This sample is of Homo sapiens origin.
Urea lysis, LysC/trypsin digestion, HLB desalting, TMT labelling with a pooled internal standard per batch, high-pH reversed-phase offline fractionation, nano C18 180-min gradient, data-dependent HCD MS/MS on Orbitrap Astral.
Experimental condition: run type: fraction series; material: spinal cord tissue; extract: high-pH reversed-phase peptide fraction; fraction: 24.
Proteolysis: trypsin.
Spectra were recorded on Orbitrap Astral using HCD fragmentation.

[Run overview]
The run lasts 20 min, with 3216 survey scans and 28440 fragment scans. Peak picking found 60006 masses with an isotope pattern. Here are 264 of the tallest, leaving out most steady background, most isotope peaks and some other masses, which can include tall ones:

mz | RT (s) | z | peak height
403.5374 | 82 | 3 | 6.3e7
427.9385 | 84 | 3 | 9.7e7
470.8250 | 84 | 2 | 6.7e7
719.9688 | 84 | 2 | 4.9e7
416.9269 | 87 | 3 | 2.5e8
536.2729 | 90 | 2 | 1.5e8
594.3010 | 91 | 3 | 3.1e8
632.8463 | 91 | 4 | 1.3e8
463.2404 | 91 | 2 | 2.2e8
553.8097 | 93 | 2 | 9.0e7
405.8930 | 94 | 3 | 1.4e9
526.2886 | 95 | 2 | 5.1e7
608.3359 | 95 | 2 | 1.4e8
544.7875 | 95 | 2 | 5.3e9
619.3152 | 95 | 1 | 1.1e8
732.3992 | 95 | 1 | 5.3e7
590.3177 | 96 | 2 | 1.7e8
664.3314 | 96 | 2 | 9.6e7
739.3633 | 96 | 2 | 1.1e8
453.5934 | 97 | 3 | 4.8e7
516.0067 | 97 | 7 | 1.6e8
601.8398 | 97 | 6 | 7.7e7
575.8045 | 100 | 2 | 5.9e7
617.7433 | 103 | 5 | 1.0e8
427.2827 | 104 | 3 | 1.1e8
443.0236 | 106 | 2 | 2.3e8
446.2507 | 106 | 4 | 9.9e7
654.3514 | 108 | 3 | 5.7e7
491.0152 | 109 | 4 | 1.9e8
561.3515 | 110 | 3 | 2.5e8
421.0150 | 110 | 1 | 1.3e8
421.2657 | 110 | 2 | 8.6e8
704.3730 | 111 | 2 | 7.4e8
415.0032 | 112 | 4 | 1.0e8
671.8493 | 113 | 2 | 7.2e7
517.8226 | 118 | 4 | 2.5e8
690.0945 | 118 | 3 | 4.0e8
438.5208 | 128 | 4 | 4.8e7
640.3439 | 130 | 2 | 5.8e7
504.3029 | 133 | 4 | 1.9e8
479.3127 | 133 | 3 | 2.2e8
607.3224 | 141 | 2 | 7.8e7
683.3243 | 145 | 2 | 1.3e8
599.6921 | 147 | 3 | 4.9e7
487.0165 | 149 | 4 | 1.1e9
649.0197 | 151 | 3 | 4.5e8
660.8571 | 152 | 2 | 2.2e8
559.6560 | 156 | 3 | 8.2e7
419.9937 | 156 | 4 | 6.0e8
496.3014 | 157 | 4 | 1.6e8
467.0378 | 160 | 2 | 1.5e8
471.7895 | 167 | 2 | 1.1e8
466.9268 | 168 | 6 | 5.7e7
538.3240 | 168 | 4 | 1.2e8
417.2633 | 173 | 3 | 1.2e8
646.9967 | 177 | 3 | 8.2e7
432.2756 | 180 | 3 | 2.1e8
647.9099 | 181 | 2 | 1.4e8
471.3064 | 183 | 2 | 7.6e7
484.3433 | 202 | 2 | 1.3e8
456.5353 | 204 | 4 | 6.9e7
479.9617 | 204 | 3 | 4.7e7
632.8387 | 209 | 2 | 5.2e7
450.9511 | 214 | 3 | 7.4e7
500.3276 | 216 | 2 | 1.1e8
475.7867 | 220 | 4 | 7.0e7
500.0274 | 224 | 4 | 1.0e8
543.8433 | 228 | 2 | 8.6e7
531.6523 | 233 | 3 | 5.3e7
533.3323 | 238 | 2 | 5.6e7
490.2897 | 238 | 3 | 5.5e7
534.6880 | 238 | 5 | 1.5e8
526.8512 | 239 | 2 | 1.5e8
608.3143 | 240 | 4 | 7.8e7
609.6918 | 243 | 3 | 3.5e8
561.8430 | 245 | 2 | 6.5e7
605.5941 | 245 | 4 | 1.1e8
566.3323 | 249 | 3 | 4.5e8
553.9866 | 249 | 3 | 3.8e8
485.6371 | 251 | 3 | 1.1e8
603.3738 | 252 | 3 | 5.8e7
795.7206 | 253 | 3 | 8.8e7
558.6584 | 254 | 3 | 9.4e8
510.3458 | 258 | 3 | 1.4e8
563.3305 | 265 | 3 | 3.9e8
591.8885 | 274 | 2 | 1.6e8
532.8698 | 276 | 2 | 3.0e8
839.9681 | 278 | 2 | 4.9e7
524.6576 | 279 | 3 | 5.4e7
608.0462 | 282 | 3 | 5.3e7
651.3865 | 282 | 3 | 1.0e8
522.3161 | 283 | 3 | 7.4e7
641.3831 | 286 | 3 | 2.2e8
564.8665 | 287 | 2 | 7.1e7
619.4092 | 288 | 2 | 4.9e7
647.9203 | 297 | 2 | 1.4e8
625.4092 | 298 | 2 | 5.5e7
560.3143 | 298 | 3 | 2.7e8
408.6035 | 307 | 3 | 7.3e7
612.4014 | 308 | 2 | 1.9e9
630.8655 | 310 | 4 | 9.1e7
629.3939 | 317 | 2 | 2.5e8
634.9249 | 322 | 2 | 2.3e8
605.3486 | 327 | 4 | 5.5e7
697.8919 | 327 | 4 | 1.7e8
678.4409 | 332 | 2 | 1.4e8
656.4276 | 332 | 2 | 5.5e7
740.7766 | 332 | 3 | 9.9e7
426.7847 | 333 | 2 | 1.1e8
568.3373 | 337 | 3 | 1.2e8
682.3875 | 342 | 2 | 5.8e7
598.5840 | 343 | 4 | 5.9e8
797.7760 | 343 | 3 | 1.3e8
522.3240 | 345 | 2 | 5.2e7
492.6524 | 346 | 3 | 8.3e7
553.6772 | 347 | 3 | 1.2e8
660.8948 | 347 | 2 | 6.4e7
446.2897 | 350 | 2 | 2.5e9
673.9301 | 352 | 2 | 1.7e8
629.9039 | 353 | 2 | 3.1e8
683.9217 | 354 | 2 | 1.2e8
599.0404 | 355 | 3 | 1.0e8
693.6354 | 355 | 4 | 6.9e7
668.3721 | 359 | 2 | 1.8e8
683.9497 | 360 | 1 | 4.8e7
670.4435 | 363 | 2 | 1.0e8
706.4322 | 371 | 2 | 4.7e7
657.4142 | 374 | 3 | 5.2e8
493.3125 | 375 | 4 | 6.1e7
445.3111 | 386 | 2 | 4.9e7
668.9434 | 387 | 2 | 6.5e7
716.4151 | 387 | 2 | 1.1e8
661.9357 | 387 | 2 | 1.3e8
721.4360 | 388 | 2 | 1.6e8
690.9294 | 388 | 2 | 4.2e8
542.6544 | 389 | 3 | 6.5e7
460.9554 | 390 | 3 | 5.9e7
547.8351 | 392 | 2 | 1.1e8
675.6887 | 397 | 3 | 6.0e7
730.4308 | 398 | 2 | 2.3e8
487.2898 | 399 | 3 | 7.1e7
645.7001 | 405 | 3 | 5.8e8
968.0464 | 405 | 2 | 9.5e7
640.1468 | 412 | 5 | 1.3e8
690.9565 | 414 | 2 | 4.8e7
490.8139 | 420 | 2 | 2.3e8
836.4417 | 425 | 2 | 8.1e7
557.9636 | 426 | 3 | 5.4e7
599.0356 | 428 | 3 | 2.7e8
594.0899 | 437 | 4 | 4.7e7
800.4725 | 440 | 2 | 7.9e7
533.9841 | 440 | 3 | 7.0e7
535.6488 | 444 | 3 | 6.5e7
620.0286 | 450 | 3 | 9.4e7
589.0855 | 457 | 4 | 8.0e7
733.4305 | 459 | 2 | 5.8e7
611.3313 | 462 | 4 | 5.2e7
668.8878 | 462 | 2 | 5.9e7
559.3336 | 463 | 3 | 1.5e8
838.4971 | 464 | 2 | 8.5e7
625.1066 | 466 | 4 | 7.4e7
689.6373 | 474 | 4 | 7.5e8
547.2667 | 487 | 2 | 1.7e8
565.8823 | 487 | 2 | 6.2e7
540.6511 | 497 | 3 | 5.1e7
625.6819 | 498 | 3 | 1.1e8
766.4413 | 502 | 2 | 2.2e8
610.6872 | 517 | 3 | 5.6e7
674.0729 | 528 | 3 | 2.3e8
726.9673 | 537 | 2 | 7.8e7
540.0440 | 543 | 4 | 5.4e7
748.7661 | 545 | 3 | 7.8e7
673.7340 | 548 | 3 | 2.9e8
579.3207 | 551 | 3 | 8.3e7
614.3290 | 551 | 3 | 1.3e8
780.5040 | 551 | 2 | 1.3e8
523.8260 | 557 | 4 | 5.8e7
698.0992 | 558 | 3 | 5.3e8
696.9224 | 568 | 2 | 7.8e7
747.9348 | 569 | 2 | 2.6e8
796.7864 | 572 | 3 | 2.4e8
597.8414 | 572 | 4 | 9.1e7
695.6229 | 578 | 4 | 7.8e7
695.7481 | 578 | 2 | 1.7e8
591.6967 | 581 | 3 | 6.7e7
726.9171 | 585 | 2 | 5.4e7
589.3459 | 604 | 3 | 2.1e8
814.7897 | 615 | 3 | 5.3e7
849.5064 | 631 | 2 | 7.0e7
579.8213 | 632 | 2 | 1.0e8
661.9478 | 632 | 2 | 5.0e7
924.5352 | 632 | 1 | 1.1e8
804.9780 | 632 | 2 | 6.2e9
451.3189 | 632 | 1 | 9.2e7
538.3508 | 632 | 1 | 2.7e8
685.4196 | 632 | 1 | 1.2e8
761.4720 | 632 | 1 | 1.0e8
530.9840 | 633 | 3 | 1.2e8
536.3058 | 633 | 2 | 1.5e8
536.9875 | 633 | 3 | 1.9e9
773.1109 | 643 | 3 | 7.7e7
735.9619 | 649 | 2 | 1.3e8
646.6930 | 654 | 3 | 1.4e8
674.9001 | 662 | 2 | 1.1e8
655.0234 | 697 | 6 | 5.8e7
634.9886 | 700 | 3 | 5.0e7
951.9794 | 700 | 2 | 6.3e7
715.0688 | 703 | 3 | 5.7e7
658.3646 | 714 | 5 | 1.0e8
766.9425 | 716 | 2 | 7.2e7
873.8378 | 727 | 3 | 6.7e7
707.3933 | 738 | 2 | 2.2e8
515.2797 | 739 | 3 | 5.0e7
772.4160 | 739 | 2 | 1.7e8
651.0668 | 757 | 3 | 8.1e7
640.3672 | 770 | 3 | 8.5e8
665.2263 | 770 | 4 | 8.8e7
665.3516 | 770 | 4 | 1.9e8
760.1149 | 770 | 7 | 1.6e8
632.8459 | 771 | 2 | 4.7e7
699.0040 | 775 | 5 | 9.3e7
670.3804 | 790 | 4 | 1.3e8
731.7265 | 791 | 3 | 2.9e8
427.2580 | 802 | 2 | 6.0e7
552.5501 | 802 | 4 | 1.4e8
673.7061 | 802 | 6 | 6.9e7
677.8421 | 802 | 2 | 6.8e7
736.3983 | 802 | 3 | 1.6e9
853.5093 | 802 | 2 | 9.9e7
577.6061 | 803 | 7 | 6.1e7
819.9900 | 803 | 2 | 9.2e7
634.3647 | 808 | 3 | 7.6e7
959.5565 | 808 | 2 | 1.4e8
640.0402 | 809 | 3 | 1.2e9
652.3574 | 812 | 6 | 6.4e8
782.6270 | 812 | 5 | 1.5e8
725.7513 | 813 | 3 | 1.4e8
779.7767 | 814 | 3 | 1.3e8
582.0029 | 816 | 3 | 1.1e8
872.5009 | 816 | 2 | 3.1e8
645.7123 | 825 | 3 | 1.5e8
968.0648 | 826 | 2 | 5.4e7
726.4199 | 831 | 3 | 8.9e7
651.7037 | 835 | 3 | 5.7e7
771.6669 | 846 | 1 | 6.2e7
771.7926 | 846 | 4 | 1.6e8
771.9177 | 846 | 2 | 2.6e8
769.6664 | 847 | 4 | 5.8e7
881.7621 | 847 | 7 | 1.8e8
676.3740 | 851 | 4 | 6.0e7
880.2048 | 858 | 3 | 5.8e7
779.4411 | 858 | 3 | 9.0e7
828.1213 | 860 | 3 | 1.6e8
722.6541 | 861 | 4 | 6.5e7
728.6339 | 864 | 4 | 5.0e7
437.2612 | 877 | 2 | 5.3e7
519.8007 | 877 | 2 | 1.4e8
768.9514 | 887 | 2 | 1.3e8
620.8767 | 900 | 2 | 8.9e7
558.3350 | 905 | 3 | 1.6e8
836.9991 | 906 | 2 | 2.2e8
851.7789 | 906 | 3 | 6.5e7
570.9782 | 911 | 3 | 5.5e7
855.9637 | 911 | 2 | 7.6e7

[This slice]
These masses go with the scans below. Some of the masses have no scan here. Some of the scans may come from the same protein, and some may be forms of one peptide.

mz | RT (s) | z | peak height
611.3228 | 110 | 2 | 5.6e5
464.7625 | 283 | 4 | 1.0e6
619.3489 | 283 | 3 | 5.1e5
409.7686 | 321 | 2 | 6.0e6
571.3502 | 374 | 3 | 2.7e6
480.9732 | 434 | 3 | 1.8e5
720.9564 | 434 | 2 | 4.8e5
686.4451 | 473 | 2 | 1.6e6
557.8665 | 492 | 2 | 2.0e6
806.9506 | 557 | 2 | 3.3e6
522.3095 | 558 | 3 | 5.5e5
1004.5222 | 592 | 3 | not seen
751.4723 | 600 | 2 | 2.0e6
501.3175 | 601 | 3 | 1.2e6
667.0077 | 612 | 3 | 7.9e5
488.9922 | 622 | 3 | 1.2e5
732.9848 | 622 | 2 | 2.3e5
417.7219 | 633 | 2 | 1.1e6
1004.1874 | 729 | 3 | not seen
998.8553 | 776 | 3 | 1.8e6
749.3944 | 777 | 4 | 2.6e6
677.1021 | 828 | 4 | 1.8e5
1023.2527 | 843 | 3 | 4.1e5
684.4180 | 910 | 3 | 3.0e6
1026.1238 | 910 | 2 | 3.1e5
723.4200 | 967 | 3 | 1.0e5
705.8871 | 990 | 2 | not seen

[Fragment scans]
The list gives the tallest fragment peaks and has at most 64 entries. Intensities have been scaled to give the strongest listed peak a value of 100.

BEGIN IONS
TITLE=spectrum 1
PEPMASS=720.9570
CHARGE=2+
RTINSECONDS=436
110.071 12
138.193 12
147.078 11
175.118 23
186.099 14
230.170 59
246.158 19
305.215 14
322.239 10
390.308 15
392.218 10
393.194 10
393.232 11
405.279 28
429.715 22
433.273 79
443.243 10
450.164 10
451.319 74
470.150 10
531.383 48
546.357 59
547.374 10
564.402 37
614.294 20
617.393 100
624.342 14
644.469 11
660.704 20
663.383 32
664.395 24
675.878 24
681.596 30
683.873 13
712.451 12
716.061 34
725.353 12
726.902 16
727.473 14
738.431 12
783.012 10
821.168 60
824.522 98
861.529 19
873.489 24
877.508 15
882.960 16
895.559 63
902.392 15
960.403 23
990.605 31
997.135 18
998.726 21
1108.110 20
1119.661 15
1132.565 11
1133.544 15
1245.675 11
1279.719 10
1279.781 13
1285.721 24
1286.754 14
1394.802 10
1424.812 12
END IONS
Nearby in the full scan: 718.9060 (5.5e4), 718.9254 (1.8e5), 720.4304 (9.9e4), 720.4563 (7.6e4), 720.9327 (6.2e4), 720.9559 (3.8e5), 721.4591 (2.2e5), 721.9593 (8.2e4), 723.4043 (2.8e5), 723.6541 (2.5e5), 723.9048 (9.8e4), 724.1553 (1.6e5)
Proposed sequence: (+304.21)-QLAPYLK(+304.21)
Match confidence: 99%
Next best: none
Source protein: E3 ubiquitin-protein ligase listerin (LTN1, O94822)
Peaks accounted for: [(305.215, "intact tag"), (405.279, "a1"), (433.273, "b1"), (451.319, "y1"), (546.357, "b2"), (547.374, "y2-NH3"), (564.402, "y2"), (617.393, "b3"), (712.451, "parent-NH3^2"), (727.473, "y3"), (824.522, "y4"), (877.508, "b5"), (895.559, "y5"), (990.605, "b6")]

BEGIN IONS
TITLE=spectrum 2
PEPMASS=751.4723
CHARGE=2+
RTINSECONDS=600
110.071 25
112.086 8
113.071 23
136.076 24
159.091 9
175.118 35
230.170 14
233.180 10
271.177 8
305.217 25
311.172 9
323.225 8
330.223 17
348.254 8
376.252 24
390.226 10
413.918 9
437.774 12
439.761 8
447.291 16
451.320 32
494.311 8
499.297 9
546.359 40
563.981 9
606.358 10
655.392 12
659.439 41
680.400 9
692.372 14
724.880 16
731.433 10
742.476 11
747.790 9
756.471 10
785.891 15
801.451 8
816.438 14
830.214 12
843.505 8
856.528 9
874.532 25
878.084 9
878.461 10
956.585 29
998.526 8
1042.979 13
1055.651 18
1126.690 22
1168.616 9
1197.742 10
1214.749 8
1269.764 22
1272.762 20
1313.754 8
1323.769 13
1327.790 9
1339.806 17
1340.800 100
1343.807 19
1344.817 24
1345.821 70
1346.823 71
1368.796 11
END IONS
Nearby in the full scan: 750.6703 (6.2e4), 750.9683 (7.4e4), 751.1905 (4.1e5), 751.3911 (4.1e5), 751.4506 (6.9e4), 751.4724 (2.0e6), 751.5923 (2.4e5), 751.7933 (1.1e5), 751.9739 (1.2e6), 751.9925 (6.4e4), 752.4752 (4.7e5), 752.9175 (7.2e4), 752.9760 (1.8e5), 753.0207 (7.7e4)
Proposed sequence: (+304.21)-AAVISQLQVLR
Match confidence: 99%
Next best: none
Source protein: Long-chain fatty acid transport protein 6 (SLC27A6, Q9Y2P4)
Peaks accounted for: [(112.086, "imm R-NH3"), (175.118, "y1"), (271.177, "y2-NH3"), (348.254, "a1"), (376.252, "b1"), (447.291, "b2"), (546.359, "b3"), (659.439, "b4"), (742.476, "parent-H2O^2"), (756.471, "y6"), (843.505, "y7"), (856.528, "b6-H2O"), (874.532, "b6"), (956.585, "y8"), (1055.651, "y9"), (1126.690, "y10"), (1214.749, "b9")]

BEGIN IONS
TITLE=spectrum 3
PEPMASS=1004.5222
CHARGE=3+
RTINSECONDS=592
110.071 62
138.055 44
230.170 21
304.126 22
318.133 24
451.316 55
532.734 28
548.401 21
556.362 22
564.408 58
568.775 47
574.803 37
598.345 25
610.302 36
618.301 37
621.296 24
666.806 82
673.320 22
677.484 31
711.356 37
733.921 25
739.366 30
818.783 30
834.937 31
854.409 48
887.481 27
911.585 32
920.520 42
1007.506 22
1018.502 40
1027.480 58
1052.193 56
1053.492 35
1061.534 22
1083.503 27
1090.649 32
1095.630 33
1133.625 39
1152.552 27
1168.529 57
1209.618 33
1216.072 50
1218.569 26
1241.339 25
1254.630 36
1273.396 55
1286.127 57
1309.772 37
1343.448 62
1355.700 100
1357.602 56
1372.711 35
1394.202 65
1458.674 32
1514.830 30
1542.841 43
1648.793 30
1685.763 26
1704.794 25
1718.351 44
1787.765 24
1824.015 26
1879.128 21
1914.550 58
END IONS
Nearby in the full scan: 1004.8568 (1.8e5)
Proposed sequence: (+304.21)-STMDNPTTTQYASLM(+15.99)HSFILK(+304.21) via the M+1 peak
Match confidence: 90%
Next best: none
Source protein: Dynein light chain roadblock-type 1 (DYNLRB1, Q9NP97)
Peaks accounted for: [(110.071, "imm H"), (451.316, "y1"), (564.408, "y2"), (598.345, "y7^2"), (677.484, "y3"), (733.921, "y10^2"), (739.366, "b4"), (911.585, "y5"), (1152.552, "b8"), (1685.763, "b13-NH3")]

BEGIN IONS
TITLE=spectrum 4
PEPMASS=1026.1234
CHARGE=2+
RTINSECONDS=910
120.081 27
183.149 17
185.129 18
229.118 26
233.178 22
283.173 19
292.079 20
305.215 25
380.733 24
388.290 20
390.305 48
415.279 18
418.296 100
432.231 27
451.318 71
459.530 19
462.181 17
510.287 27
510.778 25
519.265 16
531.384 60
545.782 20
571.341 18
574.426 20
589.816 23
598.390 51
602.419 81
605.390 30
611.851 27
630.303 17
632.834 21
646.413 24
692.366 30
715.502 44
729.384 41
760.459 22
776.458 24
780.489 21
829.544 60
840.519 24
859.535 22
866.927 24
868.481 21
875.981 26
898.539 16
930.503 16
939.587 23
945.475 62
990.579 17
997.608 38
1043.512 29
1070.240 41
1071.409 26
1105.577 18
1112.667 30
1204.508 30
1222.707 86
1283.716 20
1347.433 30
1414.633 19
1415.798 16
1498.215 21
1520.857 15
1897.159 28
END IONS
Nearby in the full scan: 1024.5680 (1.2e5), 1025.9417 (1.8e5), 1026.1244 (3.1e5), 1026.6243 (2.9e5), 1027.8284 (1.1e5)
Proposed sequence: (+304.21)-LLALNPDAVELFK(+304.21)
Match confidence: 99%
Next best: none
Source protein: Ubiquitin-associated domain-containing protein 1 (UBAC1, Q9BSL1)
Peaks accounted for: [(120.081, "imm F"), (185.129, "int(LA)"), (229.118, "int(VE)"), (305.215, "intact tag"), (390.305, "a1"), (418.296, "b1"), (451.318, "y1"), (531.384, "b2"), (574.426, "a3"), (598.390, "y2"), (602.419, "b3"), (611.851, "y8^2"), (715.502, "b4"), (829.544, "b5"), (840.519, "y4"), (939.587, "y5"), (1112.667, "b8"), (1222.707, "y8"), (1520.857, "y11")]

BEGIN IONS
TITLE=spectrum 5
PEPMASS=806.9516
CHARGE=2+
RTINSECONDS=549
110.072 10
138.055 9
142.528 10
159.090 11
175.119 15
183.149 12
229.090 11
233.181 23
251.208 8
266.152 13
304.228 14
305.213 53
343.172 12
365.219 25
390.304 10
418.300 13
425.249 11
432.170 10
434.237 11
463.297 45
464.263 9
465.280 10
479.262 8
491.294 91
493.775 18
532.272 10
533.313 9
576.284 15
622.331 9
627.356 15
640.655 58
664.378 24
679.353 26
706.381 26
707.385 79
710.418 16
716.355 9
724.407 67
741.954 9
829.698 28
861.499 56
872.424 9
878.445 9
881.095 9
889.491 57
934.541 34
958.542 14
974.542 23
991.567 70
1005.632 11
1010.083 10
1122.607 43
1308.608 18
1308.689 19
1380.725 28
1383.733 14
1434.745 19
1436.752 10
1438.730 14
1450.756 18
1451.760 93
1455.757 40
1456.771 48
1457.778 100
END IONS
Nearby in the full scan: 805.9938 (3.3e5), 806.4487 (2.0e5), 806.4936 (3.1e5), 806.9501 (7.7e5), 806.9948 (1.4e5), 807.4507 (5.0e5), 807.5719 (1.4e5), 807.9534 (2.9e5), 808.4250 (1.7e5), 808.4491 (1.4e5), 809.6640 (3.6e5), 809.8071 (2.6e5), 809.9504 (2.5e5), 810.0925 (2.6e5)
Proposed sequence: (+304.21)-WMGPIPPAVNAR
Match confidence: 99%
Next best: none
Source protein: Glutathione S-transferase kappa 1 (GSTK1, Q9Y2Q3)
Peaks accounted for: [(159.090, "imm W"), (175.119, "y1"), (266.152, "int(PPA)"), (305.213, "intact tag"), (343.172, "y3-NH3"), (365.219, "int(GPIP)"), (463.297, "a1"), (479.262, "int(PPAVN)"), (491.294, "b1"), (622.331, "b2"), (627.356, "y6"), (679.353, "b3"), (707.385, "y7-NH3"), (724.407, "y7"), (861.499, "a5"), (889.491, "b5"), (934.541, "y9"), (974.542, "y10-NH3"), (991.567, "y10"), (1122.607, "y11")]

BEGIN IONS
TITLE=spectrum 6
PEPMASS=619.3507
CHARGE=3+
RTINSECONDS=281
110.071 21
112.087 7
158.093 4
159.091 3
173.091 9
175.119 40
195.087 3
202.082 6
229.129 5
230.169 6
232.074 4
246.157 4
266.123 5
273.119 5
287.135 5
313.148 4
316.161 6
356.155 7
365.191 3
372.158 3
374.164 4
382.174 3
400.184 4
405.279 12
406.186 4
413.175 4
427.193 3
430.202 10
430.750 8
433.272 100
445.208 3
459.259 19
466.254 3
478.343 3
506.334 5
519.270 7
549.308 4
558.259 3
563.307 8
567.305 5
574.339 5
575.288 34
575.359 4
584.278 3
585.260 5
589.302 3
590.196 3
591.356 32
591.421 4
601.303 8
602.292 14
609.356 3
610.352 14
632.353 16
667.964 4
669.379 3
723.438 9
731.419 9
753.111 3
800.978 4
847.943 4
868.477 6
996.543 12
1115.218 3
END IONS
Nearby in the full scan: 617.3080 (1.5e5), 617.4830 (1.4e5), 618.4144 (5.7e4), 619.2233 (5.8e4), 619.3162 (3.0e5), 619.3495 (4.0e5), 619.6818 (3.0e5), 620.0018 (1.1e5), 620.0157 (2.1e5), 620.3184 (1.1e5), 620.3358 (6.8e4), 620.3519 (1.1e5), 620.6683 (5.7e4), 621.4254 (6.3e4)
Proposed sequence: (+304.21)-SFALHGAHVILAC(+57.02)R
Match confidence: 90%
Next best: none
Source protein: WW domain-containing oxidoreductase (WWOX, Q9NZC7)
Peaks accounted for: [(110.071, "imm H"), (112.087, "imm R-NH3"), (158.093, "y1-NH3"), (175.119, "y1"), (195.087, "y3-NH3^2"), (266.123, "int(HGA)"), (365.191, "int(GAHV)"), (406.186, "y3"), (430.750, "b5^2"), (459.259, "b6^2"), (519.270, "y4"), (563.307, "b8^2"), (567.305, "y10^2"), (610.352, "b3"), (632.353, "y5"), (669.379, "b10^2"), (723.438, "b4"), (731.419, "y6"), (868.477, "y7"), (996.543, "y9")]

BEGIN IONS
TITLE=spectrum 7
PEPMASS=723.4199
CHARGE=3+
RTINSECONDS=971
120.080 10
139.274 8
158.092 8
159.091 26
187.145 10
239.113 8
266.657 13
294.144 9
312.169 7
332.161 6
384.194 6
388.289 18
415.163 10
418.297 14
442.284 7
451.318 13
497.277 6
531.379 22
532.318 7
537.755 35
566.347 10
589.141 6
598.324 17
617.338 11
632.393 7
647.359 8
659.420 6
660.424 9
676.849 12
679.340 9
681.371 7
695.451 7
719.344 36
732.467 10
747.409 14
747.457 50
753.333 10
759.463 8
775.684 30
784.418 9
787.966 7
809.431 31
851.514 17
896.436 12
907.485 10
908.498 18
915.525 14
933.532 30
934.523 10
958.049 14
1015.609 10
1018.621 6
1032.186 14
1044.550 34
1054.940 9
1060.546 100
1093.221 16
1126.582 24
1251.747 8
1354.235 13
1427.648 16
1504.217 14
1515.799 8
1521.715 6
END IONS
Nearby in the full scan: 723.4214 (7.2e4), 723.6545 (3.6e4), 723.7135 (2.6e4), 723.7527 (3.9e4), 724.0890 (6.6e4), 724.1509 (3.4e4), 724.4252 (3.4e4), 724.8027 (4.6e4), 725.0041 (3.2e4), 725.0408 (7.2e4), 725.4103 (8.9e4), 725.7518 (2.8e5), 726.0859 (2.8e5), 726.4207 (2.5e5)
Proposed sequence: (+304.21)-LLESWLTLVQDDK(+304.21)
Match confidence: 99%
Next best: none
Source protein: Exportin-4 (XPO4, Q9C0E2)
Peaks accounted for: [(159.091, "imm W"), (418.297, "b1"), (451.318, "y1"), (531.379, "b2"), (566.347, "y2"), (660.424, "b3"), (681.371, "y3"), (747.457, "b4"), (809.431, "y4"), (908.498, "y5"), (915.525, "b5-H2O"), (933.532, "b5")]

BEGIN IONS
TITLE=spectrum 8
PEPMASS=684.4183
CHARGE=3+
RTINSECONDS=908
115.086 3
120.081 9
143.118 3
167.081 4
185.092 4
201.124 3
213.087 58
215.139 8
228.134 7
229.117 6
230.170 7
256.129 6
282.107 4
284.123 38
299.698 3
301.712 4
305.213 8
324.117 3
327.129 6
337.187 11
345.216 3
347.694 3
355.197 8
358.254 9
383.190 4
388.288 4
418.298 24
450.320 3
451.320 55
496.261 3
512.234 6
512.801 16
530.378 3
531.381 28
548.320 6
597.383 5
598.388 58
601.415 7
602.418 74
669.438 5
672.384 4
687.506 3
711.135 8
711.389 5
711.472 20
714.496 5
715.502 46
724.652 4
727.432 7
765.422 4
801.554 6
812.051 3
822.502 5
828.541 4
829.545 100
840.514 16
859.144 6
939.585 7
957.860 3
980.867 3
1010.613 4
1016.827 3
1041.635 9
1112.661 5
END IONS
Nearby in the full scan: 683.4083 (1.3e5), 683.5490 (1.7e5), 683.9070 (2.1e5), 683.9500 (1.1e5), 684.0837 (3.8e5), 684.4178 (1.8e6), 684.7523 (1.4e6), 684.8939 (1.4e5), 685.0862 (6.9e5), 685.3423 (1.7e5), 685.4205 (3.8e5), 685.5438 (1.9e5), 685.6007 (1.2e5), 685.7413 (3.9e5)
The same neutral mass as scan 4, in a different charge state and at about the same time. Shared peaks include scan 4's b3, b4, b5, b8, y1, y2, y4 and y5.
Proposed sequence: (+304.21)-LLALNPDAVELFK(+304.21)
Match confidence: 99%
Next best: none
Source protein: Ubiquitin-associated domain-containing protein 1 (UBAC1, Q9BSL1)
Peaks accounted for: [(120.081, "imm F"), (185.092, "int(PD-CO)"), (201.124, "int(VE-CO)"), (213.087, "int(PD)"), (228.134, "int(LN)"), (229.117, "int(VE)"), (284.123, "int(PDA)"), (299.698, "y2^2"), (305.213, "intact tag"), (327.129, "int(NPD)"), (383.190, "int(PDAV)"), (418.298, "b1"), (451.320, "y1"), (512.234, "int(PDAVE)"), (531.381, "b2"), (598.388, "y2"), (602.418, "b3"), (687.506, "a4"), (711.472, "y3"), (715.502, "b4"), (801.554, "a5"), (822.502, "y4-H2O"), (829.545, "b5"), (840.514, "y4"), (939.585, "y5"), (1010.613, "y6"), (1112.661, "b8")]

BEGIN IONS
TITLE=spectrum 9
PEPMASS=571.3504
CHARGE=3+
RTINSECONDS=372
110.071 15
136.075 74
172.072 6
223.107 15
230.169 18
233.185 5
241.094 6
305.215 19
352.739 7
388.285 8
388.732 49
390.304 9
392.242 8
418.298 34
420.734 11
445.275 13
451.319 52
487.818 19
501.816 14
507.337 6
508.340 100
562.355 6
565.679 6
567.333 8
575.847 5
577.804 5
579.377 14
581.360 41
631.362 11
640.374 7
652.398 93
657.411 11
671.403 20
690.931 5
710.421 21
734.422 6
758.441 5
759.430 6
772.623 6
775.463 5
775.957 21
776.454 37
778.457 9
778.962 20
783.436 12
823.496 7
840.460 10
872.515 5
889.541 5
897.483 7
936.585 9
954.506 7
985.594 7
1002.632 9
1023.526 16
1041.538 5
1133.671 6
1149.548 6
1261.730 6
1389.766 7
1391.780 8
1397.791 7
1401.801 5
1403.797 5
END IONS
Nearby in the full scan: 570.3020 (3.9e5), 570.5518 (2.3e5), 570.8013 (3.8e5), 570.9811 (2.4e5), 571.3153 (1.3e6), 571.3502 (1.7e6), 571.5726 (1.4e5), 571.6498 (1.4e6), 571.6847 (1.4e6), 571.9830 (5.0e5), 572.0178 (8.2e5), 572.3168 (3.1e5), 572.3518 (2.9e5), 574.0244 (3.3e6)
Proposed sequence: (+304.21)-RVTDIIMQK(+304.21)
Match confidence: 99%
Next best: none
Source protein: Kinesin-like protein KIF21A (KIF21A, Q7Z4S6)
Peaks accounted for: [(305.215, "intact tag"), (388.732, "b4^2"), (445.275, "b5^2"), (451.319, "y1"), (501.816, "b6^2"), (562.355, "y2-NH3"), (565.679, "parent-NH3^3"), (567.333, "b7^2"), (579.377, "y2"), (631.362, "b8^2"), (710.421, "y3"), (758.441, "b4-H2O"), (759.430, "b4-NH3"), (776.454, "b4"), (823.496, "y4"), (872.515, "b5-NH3"), (889.541, "b5"), (936.585, "y5"), (985.594, "b6-NH3"), (1002.632, "b6"), (1133.671, "b7"), (1261.730, "b8")]

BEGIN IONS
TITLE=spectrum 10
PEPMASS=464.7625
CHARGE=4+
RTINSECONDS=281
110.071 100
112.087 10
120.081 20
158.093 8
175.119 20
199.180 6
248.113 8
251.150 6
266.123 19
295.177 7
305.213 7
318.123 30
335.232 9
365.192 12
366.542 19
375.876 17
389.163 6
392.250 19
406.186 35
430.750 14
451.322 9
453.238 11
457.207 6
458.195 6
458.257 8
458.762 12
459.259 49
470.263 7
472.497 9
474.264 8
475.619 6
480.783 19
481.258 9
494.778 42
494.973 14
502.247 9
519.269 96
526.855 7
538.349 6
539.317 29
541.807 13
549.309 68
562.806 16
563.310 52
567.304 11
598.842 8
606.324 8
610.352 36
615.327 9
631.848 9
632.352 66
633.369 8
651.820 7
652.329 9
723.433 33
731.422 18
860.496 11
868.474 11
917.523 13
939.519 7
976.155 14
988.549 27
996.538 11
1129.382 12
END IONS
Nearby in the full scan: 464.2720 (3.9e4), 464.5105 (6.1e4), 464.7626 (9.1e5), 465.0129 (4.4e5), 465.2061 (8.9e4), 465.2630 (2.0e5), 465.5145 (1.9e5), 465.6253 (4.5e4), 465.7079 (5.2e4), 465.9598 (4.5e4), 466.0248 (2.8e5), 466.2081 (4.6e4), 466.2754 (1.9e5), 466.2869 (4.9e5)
The same neutral mass as scan 6, in a different charge state and at about the same time. The peaks in common include scan 6's y1, y3, y4, y5, y6, y7, y9 and y10^2.
Proposed sequence: (+304.21)-SFALHGAHVILAC(+57.02)R
Match confidence: 99%
Next best: none
Source protein: WW domain-containing oxidoreductase (WWOX, Q9NZC7)
Peaks accounted for: [(110.071, "imm H"), (112.087, "imm R-NH3"), (120.081, "imm F"), (158.093, "y1-NH3"), (175.119, "y1"), (251.150, "int(LH)"), (266.123, "int(HGA)"), (305.213, "intact tag"), (318.123, "y2-NH3"), (365.192, "int(GAHV)"), (375.876, "b8^3"), (389.163, "y3-NH3"), (392.250, "b1"), (406.186, "y3"), (430.750, "b5^2"), (459.259, "b6^2"), (470.263, "y8^2"), (494.778, "b7^2"), (502.247, "y4-NH3"), (519.269, "y4"), (539.317, "b2"), (563.310, "b8^2"), (567.304, "y10^2"), (610.352, "b3"), (615.327, "y5-NH3"), (632.352, "y5"), (723.433, "b4"), (731.422, "y6"), (860.496, "b5"), (868.474, "y7"), (917.523, "b6"), (939.519, "y8"), (988.549, "b7"), (996.538, "y9")]

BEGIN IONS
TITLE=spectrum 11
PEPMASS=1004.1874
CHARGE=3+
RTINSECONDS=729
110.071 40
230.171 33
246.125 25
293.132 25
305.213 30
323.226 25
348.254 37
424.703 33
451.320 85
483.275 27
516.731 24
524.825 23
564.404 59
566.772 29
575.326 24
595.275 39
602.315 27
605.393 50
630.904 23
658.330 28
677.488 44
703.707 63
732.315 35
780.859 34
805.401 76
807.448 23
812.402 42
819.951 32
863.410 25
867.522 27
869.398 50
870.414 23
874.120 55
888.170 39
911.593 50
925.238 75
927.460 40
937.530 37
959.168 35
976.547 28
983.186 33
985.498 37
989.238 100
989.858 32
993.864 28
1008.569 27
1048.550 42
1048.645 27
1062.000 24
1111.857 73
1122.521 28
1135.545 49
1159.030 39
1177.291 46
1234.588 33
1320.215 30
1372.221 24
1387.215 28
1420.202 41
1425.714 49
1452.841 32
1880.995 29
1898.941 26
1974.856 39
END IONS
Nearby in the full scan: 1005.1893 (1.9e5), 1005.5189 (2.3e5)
Proposed sequence: (+304.21)-STM(+15.99)DNPTTTQYASLMHSFILK(+304.21)
Match confidence: 90%
Next best: none
Source protein: Dynein light chain roadblock-type 1 (DYNLRB1, Q9NP97)
Peaks accounted for: [(110.071, "imm H"), (305.213, "intact tag"), (451.320, "y1"), (524.825, "y6^2"), (564.404, "y2"), (677.488, "y3"), (805.401, "b5-CH4SO"), (807.448, "y11^2"), (869.398, "b5"), (911.593, "y5"), (1048.645, "y6"), (1159.030, "b18-NH3^2")]

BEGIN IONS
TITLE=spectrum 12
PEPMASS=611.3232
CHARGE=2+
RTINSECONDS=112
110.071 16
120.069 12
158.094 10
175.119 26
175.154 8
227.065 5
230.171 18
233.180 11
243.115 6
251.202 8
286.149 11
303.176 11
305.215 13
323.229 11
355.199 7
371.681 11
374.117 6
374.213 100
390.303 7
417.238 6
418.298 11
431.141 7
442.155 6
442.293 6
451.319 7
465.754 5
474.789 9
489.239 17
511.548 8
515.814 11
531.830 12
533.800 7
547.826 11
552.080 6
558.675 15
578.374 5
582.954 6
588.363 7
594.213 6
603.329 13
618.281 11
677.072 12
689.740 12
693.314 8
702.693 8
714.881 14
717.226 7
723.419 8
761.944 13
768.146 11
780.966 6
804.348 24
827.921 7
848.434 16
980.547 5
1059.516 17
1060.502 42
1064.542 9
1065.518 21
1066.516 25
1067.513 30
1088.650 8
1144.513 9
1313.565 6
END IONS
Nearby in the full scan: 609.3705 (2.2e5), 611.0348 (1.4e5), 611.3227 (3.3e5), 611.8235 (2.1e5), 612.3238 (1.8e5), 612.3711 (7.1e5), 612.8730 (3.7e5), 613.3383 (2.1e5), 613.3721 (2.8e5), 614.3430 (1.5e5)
Proposed sequence: (+304.21)-LGEEDAGAR
Match confidence: 99%
Next best: none
Source protein: Myosin-14 (MYH14, Q7Z406)
Peaks accounted for: [(158.094, "y1-NH3"), (175.119, "y1"), (286.149, "y3-NH3"), (303.176, "y3"), (305.215, "intact tag"), (374.117, "int(EED)"), (374.213, "y4"), (390.303, "a1"), (418.298, "b1"), (431.141, "int(GEED)"), (489.239, "y5"), (618.281, "y6"), (804.348, "y8"), (848.434, "b5")]

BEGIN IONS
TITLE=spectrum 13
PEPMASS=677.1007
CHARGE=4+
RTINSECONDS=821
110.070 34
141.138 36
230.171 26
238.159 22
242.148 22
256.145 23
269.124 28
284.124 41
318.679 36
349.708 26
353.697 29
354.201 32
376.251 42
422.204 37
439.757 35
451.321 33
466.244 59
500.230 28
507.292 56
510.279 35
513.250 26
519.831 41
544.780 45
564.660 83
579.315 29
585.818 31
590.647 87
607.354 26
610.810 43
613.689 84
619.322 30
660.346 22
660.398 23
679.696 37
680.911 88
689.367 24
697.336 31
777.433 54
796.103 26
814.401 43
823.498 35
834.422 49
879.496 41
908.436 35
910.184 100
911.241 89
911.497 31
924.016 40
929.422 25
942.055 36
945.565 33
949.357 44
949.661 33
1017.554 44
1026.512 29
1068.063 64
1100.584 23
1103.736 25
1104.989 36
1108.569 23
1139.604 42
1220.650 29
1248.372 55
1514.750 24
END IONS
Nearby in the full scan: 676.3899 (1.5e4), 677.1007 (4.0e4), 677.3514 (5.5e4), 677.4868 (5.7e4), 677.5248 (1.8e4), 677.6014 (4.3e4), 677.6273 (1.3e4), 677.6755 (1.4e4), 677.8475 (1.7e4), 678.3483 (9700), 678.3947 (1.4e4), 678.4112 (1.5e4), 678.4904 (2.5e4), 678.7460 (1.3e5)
Proposed sequence: (+304.21)-AMQAALDSVVC(+57.02)HTPLNNLGFSR
Match confidence: 90%
Next best: none
Source protein: Trafficking protein particle complex subunit 14 (TRAPPC14, Q8WVR3)
Peaks accounted for: [(110.070, "imm H"), (376.251, "b1"), (466.244, "y4"), (507.292, "b2"), (579.315, "y5"), (607.354, "a3"), (619.322, "y11-H2O^2"), (689.367, "b4-NH3"), (777.433, "b5"), (908.436, "y16^2"), (1017.554, "y9"), (1100.584, "y10-H2O"), (1514.750, "y13")]

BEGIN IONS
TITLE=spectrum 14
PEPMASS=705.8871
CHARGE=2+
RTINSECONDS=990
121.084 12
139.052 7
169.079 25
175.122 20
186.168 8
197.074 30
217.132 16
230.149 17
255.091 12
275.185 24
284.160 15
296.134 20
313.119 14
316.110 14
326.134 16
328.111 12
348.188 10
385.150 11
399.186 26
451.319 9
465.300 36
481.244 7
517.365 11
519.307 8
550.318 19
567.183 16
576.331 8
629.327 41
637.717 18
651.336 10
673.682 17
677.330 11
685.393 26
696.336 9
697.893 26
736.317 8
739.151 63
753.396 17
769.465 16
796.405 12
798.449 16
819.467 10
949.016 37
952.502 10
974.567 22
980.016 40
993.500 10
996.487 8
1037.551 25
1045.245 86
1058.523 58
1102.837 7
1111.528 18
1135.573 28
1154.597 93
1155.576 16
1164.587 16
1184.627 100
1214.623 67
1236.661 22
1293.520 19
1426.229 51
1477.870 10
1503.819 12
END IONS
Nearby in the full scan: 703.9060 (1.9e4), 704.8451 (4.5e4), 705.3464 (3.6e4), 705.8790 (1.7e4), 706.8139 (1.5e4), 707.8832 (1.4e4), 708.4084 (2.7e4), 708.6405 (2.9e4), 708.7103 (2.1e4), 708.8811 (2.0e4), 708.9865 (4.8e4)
Proposed sequence: no reliable match

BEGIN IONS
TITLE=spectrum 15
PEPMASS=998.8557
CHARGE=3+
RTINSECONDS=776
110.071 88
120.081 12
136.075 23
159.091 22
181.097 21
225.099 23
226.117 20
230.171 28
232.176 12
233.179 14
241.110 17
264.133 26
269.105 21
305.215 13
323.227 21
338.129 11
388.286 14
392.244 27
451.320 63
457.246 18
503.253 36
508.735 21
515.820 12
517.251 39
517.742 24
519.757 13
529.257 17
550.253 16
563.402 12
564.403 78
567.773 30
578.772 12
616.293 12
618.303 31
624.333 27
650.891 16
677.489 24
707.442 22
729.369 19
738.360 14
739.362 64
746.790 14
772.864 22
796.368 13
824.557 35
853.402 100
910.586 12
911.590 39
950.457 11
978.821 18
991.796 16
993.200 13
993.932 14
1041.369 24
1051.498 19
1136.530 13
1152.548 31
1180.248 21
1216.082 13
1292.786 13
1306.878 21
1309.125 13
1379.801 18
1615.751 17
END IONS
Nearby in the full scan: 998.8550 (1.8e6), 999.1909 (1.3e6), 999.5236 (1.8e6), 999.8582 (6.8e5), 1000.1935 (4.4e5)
Relative to scan 11, the neutral mass is about 16.00 Da lighter. Recurring here: scan 11's y1, y2, y3 and y5. Moved by the same mass: scan 11's b5 to 853.402.
Proposed sequence: (+304.21)-STMDNPTTTQYASLMHSFILK(+304.21)
Match confidence: 99%
Next best: none
Source protein: Dynein light chain roadblock-type 1 (DYNLRB1, Q9NP97)
Peaks accounted for: [(110.071, "imm H"), (120.081, "imm F"), (136.075, "imm Y"), (225.099, "int(HS)"), (241.110, "int(MH-CO)"), (269.105, "int(MH)"), (305.215, "intact tag"), (392.244, "b1"), (451.320, "y1"), (515.820, "y6-H2O^2"), (529.257, "int(PTTTQ)"), (564.403, "y2"), (624.333, "b3"), (677.489, "y3"), (739.362, "b4"), (824.557, "y4"), (853.402, "b5"), (911.590, "y5"), (950.457, "b6"), (1051.498, "b7"), (1152.548, "b8"), (1216.082, "b19^2"), (1292.786, "y8"), (1379.801, "y9"), (1615.751, "b12")]

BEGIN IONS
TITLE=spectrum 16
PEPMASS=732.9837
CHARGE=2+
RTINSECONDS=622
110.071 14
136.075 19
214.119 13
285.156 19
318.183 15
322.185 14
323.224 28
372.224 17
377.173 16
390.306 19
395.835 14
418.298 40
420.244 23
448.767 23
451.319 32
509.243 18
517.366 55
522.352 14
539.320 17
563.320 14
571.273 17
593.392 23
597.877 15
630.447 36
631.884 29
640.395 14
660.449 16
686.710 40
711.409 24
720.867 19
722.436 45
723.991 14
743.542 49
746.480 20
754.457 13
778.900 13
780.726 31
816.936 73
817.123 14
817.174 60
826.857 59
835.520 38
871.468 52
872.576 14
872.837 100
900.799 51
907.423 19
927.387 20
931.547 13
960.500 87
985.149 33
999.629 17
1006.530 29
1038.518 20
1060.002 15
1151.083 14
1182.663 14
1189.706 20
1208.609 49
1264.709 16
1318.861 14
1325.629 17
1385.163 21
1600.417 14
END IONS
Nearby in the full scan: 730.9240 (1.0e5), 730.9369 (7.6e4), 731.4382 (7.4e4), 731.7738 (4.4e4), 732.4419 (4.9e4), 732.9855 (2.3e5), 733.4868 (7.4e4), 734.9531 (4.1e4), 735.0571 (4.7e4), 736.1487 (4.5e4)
Proposed sequence: (+304.21)-LVLIEAAK(+304.21)
Match confidence: 99%
Next best: none
Source protein: Catenin alpha-2 (CTNNA2, P26232) (or a close relative)
Peaks accounted for: [(390.306, "a1"), (418.298, "b1"), (451.319, "y1"), (517.366, "b2"), (522.352, "y2"), (593.392, "y3"), (630.447, "b3"), (722.436, "y4"), (835.520, "y5"), (872.576, "b5")]

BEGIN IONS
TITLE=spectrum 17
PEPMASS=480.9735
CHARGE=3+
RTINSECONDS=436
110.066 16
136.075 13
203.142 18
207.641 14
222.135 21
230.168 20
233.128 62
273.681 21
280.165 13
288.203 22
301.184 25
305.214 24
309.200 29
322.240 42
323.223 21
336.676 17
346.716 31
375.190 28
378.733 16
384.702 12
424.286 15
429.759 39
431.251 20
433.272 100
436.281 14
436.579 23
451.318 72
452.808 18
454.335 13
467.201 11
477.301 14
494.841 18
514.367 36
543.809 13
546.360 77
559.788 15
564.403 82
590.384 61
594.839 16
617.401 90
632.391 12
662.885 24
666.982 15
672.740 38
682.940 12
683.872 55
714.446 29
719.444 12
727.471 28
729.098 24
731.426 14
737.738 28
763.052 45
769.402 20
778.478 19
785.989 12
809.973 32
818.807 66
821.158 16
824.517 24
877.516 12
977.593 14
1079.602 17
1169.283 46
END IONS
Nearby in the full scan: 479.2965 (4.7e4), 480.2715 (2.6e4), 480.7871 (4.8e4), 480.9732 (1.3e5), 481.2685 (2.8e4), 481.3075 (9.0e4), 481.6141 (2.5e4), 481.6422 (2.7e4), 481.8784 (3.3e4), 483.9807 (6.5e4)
The same neutral mass as scan 1, in a different charge state and at about the same time. Recurring here: that scan's b1, b2, b5, y1, y2, y3 and y4.
Proposed sequence: (+304.21)-QLAPYLK(+304.21)
Match confidence: 99%
Next best: none
Source protein: E3 ubiquitin-protein ligase listerin (LTN1, O94822)
Peaks accounted for: [(136.075, "imm Y"), (305.214, "intact tag"), (433.272, "b1"), (451.318, "y1"), (546.360, "b2"), (564.403, "y2"), (714.446, "b4"), (727.471, "y3"), (824.517, "y4"), (877.516, "b5")]

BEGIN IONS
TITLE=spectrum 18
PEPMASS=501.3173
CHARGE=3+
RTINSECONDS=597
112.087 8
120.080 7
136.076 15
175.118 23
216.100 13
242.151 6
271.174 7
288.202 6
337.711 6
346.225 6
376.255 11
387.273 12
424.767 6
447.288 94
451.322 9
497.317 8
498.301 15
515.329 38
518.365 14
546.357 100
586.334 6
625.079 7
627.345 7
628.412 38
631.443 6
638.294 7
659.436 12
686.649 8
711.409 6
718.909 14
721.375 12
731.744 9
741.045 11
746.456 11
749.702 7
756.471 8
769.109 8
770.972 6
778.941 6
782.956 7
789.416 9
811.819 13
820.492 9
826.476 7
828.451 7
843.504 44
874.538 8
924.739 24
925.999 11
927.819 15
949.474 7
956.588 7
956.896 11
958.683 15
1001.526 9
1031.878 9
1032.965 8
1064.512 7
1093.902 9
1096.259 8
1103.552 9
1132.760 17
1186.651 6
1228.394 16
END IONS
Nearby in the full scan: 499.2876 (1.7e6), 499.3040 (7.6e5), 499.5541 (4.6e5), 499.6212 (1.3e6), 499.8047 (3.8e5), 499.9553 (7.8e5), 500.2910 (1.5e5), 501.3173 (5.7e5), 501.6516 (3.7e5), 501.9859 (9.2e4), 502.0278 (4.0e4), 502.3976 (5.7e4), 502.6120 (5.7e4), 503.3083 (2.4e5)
Same neutral mass as scan 2, in a different charge state and at about the same time. Shared peaks include scan 2's b2, b3, b4, b6, y1, y6, y7 and y8.
Proposed sequence: (+304.21)-AAVISQLQVLR
Match confidence: 99%
Next best: none
Source protein: Long-chain fatty acid transport protein 6 (SLC27A6, Q9Y2P4)
Peaks accounted for: [(112.087, "imm R-NH3"), (175.118, "y1"), (216.100, "int(SQ)"), (242.151, "int(QL)"), (271.174, "y2-NH3"), (288.202, "y2"), (376.255, "b1"), (387.273, "y3"), (447.288, "b2"), (497.317, "y4-H2O"), (498.301, "y4-NH3"), (515.329, "y4"), (518.365, "a3"), (546.357, "b3"), (628.412, "y5"), (631.443, "a4"), (659.436, "b4"), (756.471, "y6"), (826.476, "y7-NH3"), (843.504, "y7"), (874.538, "b6"), (956.588, "y8")]

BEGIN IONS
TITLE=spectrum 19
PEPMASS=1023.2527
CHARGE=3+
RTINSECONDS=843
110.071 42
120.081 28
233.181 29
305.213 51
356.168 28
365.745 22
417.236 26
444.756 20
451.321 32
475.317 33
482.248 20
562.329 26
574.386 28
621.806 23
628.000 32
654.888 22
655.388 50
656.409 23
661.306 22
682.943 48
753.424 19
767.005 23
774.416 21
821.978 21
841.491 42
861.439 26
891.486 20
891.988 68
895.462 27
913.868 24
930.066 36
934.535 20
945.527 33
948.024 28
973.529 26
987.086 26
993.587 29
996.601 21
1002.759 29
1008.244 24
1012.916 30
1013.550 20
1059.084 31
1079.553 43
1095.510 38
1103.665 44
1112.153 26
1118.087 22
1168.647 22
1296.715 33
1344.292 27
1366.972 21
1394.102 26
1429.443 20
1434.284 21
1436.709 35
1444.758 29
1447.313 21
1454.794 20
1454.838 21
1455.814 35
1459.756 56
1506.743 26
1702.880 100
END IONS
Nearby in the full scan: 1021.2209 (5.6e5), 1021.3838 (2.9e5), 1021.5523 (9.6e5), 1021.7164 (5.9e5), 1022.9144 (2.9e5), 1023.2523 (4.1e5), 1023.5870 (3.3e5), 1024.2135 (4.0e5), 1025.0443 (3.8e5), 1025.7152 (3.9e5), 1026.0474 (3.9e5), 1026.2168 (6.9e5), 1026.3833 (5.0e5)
Proposed sequence: (+304.21)-GLVGTVTK(+304.21)PVAGALDFASETAQAVR via the M+1 peak
Match confidence: 65%
Next best: none
Source protein: Intermembrane lipid transfer protein VPS13D (VPS13D, Q5THJ4), if the peptide is right
Peaks accounted for: [(120.081, "imm F"), (305.213, "intact tag"), (475.317, "b2"), (574.386, "b3"), (682.943, "b8^2"), (774.416, "y7"), (861.439, "y8"), (1059.084, "y18-H2O^2"), (1079.553, "y10"), (1103.665, "b17^2"), (1296.715, "y23^2"), (1506.743, "y15"), (1702.880, "y17")]

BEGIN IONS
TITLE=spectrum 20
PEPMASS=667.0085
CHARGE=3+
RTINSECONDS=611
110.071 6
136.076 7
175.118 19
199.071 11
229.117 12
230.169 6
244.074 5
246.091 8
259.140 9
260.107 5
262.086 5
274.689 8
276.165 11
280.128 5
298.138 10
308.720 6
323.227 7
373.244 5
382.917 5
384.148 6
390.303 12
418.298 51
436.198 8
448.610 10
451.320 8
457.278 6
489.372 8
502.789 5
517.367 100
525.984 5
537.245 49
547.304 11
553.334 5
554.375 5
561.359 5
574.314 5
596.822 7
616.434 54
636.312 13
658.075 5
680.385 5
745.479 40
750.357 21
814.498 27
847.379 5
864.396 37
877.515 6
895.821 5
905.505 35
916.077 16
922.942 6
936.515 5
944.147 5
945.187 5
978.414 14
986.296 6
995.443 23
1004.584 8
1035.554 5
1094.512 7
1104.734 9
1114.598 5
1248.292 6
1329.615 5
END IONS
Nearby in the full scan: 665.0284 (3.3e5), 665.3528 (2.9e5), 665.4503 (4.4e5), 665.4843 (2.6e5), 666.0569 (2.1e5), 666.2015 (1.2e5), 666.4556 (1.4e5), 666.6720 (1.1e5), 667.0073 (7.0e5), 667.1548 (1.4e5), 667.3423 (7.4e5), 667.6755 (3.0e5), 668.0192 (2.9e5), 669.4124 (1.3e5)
Proposed sequence: (+304.21)-LVVEC(+57.02)VMNNVTC(+57.02)TR
Match confidence: 99%
Next best: none
Source protein: Fatty acid-binding protein 5 (FABP5, Q01469)
Peaks accounted for: [(175.118, "y1"), (229.117, "int(VE)"), (244.074, "int(TC(+57.02)-H2O)"), (246.091, "int(MN)"), (259.140, "y2-NH3"), (260.107, "int(C(+57.02)V)"), (262.086, "int(TC(+57.02))"), (276.165, "y2"), (390.303, "a1"), (418.298, "b1"), (436.198, "y3"), (489.372, "a2"), (517.367, "b2"), (537.245, "y4"), (616.434, "b3"), (636.312, "y5"), (745.479, "b4"), (750.357, "y6"), (847.379, "y7-NH3"), (864.396, "y7"), (877.515, "a5"), (905.505, "b5"), (978.414, "y8-NH3"), (995.443, "y8"), (1004.584, "b6"), (1094.512, "y9")]

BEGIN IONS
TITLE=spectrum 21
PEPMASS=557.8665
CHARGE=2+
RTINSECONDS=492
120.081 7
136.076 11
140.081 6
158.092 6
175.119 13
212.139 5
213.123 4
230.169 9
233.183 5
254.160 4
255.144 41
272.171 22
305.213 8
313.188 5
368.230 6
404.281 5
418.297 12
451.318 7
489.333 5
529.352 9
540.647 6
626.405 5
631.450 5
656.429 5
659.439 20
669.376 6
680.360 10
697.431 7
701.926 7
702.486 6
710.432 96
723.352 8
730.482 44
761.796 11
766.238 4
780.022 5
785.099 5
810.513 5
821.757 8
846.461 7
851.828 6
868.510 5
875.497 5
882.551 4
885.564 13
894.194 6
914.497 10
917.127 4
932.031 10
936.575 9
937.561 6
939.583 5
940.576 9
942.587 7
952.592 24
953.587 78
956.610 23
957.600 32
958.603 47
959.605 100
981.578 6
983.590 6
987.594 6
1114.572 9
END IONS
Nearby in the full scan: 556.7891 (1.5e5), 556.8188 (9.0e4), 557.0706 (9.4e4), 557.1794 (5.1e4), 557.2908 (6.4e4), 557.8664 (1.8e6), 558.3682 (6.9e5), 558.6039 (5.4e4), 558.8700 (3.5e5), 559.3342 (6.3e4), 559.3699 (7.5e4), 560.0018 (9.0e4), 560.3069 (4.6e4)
Proposed sequence: (+304.21)-LAGLALPR
Match confidence: 95%
Next best: none
Source protein: Dual specificity protein phosphatase 23 (DUSP23, Q9BVJ7)
Peaks accounted for: [(158.092, "y1-NH3"), (175.119, "y1"), (254.160, "y2-H2O"), (255.144, "y2-NH3"), (272.171, "y2"), (305.213, "intact tag"), (313.188, "int(AGLA)"), (368.230, "y3-NH3"), (418.297, "b1"), (489.333, "b2"), (659.439, "b4"), (697.431, "y7"), (702.486, "a5"), (730.482, "b5")]

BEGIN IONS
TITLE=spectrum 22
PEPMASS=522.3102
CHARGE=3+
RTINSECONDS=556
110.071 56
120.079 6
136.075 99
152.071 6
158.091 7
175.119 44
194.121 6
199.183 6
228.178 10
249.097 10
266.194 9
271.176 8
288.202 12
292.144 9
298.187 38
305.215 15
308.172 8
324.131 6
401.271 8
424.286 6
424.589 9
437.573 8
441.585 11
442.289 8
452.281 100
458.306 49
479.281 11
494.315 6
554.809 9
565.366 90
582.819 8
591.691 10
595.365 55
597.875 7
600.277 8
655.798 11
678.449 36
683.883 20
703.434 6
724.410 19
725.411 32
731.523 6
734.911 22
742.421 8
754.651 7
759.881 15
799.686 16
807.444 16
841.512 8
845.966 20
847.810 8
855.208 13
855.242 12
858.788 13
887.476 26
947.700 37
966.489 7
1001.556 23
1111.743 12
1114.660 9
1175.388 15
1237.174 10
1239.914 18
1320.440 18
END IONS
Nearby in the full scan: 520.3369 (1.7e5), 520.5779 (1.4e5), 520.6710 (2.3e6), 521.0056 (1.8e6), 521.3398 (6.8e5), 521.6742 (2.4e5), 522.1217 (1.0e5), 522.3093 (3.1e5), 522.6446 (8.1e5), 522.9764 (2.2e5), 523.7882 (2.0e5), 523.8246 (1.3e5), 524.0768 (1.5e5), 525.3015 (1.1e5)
Proposed sequence: (+304.21)-FILYEHGLLR
Match confidence: 99%
Next best: none
Source protein: Myosin phosphatase Rho-interacting protein (MPRIP, Q6WCQ1)
Peaks accounted for: [(110.071, "imm H"), (120.079, "imm F"), (136.075, "imm Y"), (158.091, "y1-NH3"), (175.119, "y1"), (271.176, "y2-NH3"), (288.202, "y2"), (298.187, "y5^2"), (305.215, "intact tag"), (308.172, "int(HGL)"), (324.131, "int(EHG)"), (424.286, "a1"), (452.281, "b1"), (458.306, "y4"), (565.366, "b2"), (582.819, "b7^2"), (595.365, "y5"), (678.449, "b3"), (724.410, "y6"), (841.512, "b4"), (887.476, "y7")]

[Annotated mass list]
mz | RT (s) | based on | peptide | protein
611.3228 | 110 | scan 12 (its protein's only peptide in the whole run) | (+304.21)-LGEEDAGAR | MYH14 (rests on one peptide)
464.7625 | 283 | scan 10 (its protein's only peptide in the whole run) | (+304.21)-SFALHGAHVILAC(+57.02)R | WWOX (rests on one peptide)
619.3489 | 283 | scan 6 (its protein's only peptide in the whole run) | (+304.21)-SFALHGAHVILAC(+57.02)R | WWOX (rests on one peptide)
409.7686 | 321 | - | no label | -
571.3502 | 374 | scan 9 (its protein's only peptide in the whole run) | (+304.21)-RVTDIIMQK(+304.21) | KIF21A (rests on one peptide)
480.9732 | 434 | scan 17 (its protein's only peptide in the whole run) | (+304.21)-QLAPYLK(+304.21) | LTN1 (rests on one peptide)
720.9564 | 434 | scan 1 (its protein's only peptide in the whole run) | (+304.21)-QLAPYLK(+304.21) | LTN1 (rests on one peptide)
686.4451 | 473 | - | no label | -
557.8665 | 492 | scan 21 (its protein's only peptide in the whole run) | (+304.21)-LAGLALPR | DUSP23 (rests on one peptide)
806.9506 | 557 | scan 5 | (+304.21)-WMGPIPPAVNAR | GSTK1
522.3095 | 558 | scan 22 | (+304.21)-FILYEHGLLR | MPRIP
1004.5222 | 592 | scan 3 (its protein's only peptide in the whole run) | (+304.21)-STMDNPTTTQYASLM(+15.99)HSFILK(+304.21) via the M+1 peak | DYNLRB1 (rests on one peptide)
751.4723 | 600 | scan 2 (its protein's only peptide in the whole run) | (+304.21)-AAVISQLQVLR | SLC27A6 (rests on one peptide)
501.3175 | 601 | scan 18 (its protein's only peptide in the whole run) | (+304.21)-AAVISQLQVLR | SLC27A6 (rests on one peptide)
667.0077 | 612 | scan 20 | (+304.21)-LVVEC(+57.02)VMNNVTC(+57.02)TR | FABP5
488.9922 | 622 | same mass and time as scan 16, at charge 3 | (+304.21)-LVLIEAAK(+304.21) | CTNNA2 (or a close relative)
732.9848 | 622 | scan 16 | (+304.21)-LVLIEAAK(+304.21) | CTNNA2 (or a close relative)
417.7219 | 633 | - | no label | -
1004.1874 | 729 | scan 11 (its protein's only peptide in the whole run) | (+304.21)-STM(+15.99)DNPTTTQYASLMHSFILK(+304.21) | DYNLRB1 (rests on one peptide)
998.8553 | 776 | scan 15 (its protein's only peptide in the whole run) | (+304.21)-STMDNPTTTQYASLMHSFILK(+304.21) | DYNLRB1 (rests on one peptide)
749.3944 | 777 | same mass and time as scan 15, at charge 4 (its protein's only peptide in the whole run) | (+304.21)-STMDNPTTTQYASLMHSFILK(+304.21) | DYNLRB1 (rests on one peptide)
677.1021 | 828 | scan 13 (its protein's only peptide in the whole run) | (+304.21)-AMQAALDSVVC(+57.02)HTPLNNLGFSR | TRAPPC14 (rests on one peptide)
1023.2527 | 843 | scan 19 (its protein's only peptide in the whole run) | (+304.21)-GLVGTVTK(+304.21)PVAGALDFASETAQAVR via the M+1 peak (uncertain) | VPS13D, if the peptide is right (rests on one peptide)
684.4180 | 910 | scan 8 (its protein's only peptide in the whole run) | (+304.21)-LLALNPDAVELFK(+304.21) | UBAC1 (rests on one peptide)
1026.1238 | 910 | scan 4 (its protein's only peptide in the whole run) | (+304.21)-LLALNPDAVELFK(+304.21) | UBAC1 (rests on one peptide)
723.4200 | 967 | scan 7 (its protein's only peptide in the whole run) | (+304.21)-LLESWLTLVQDDK(+304.21) | XPO4 (rests on one peptide)
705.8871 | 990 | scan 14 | no label | -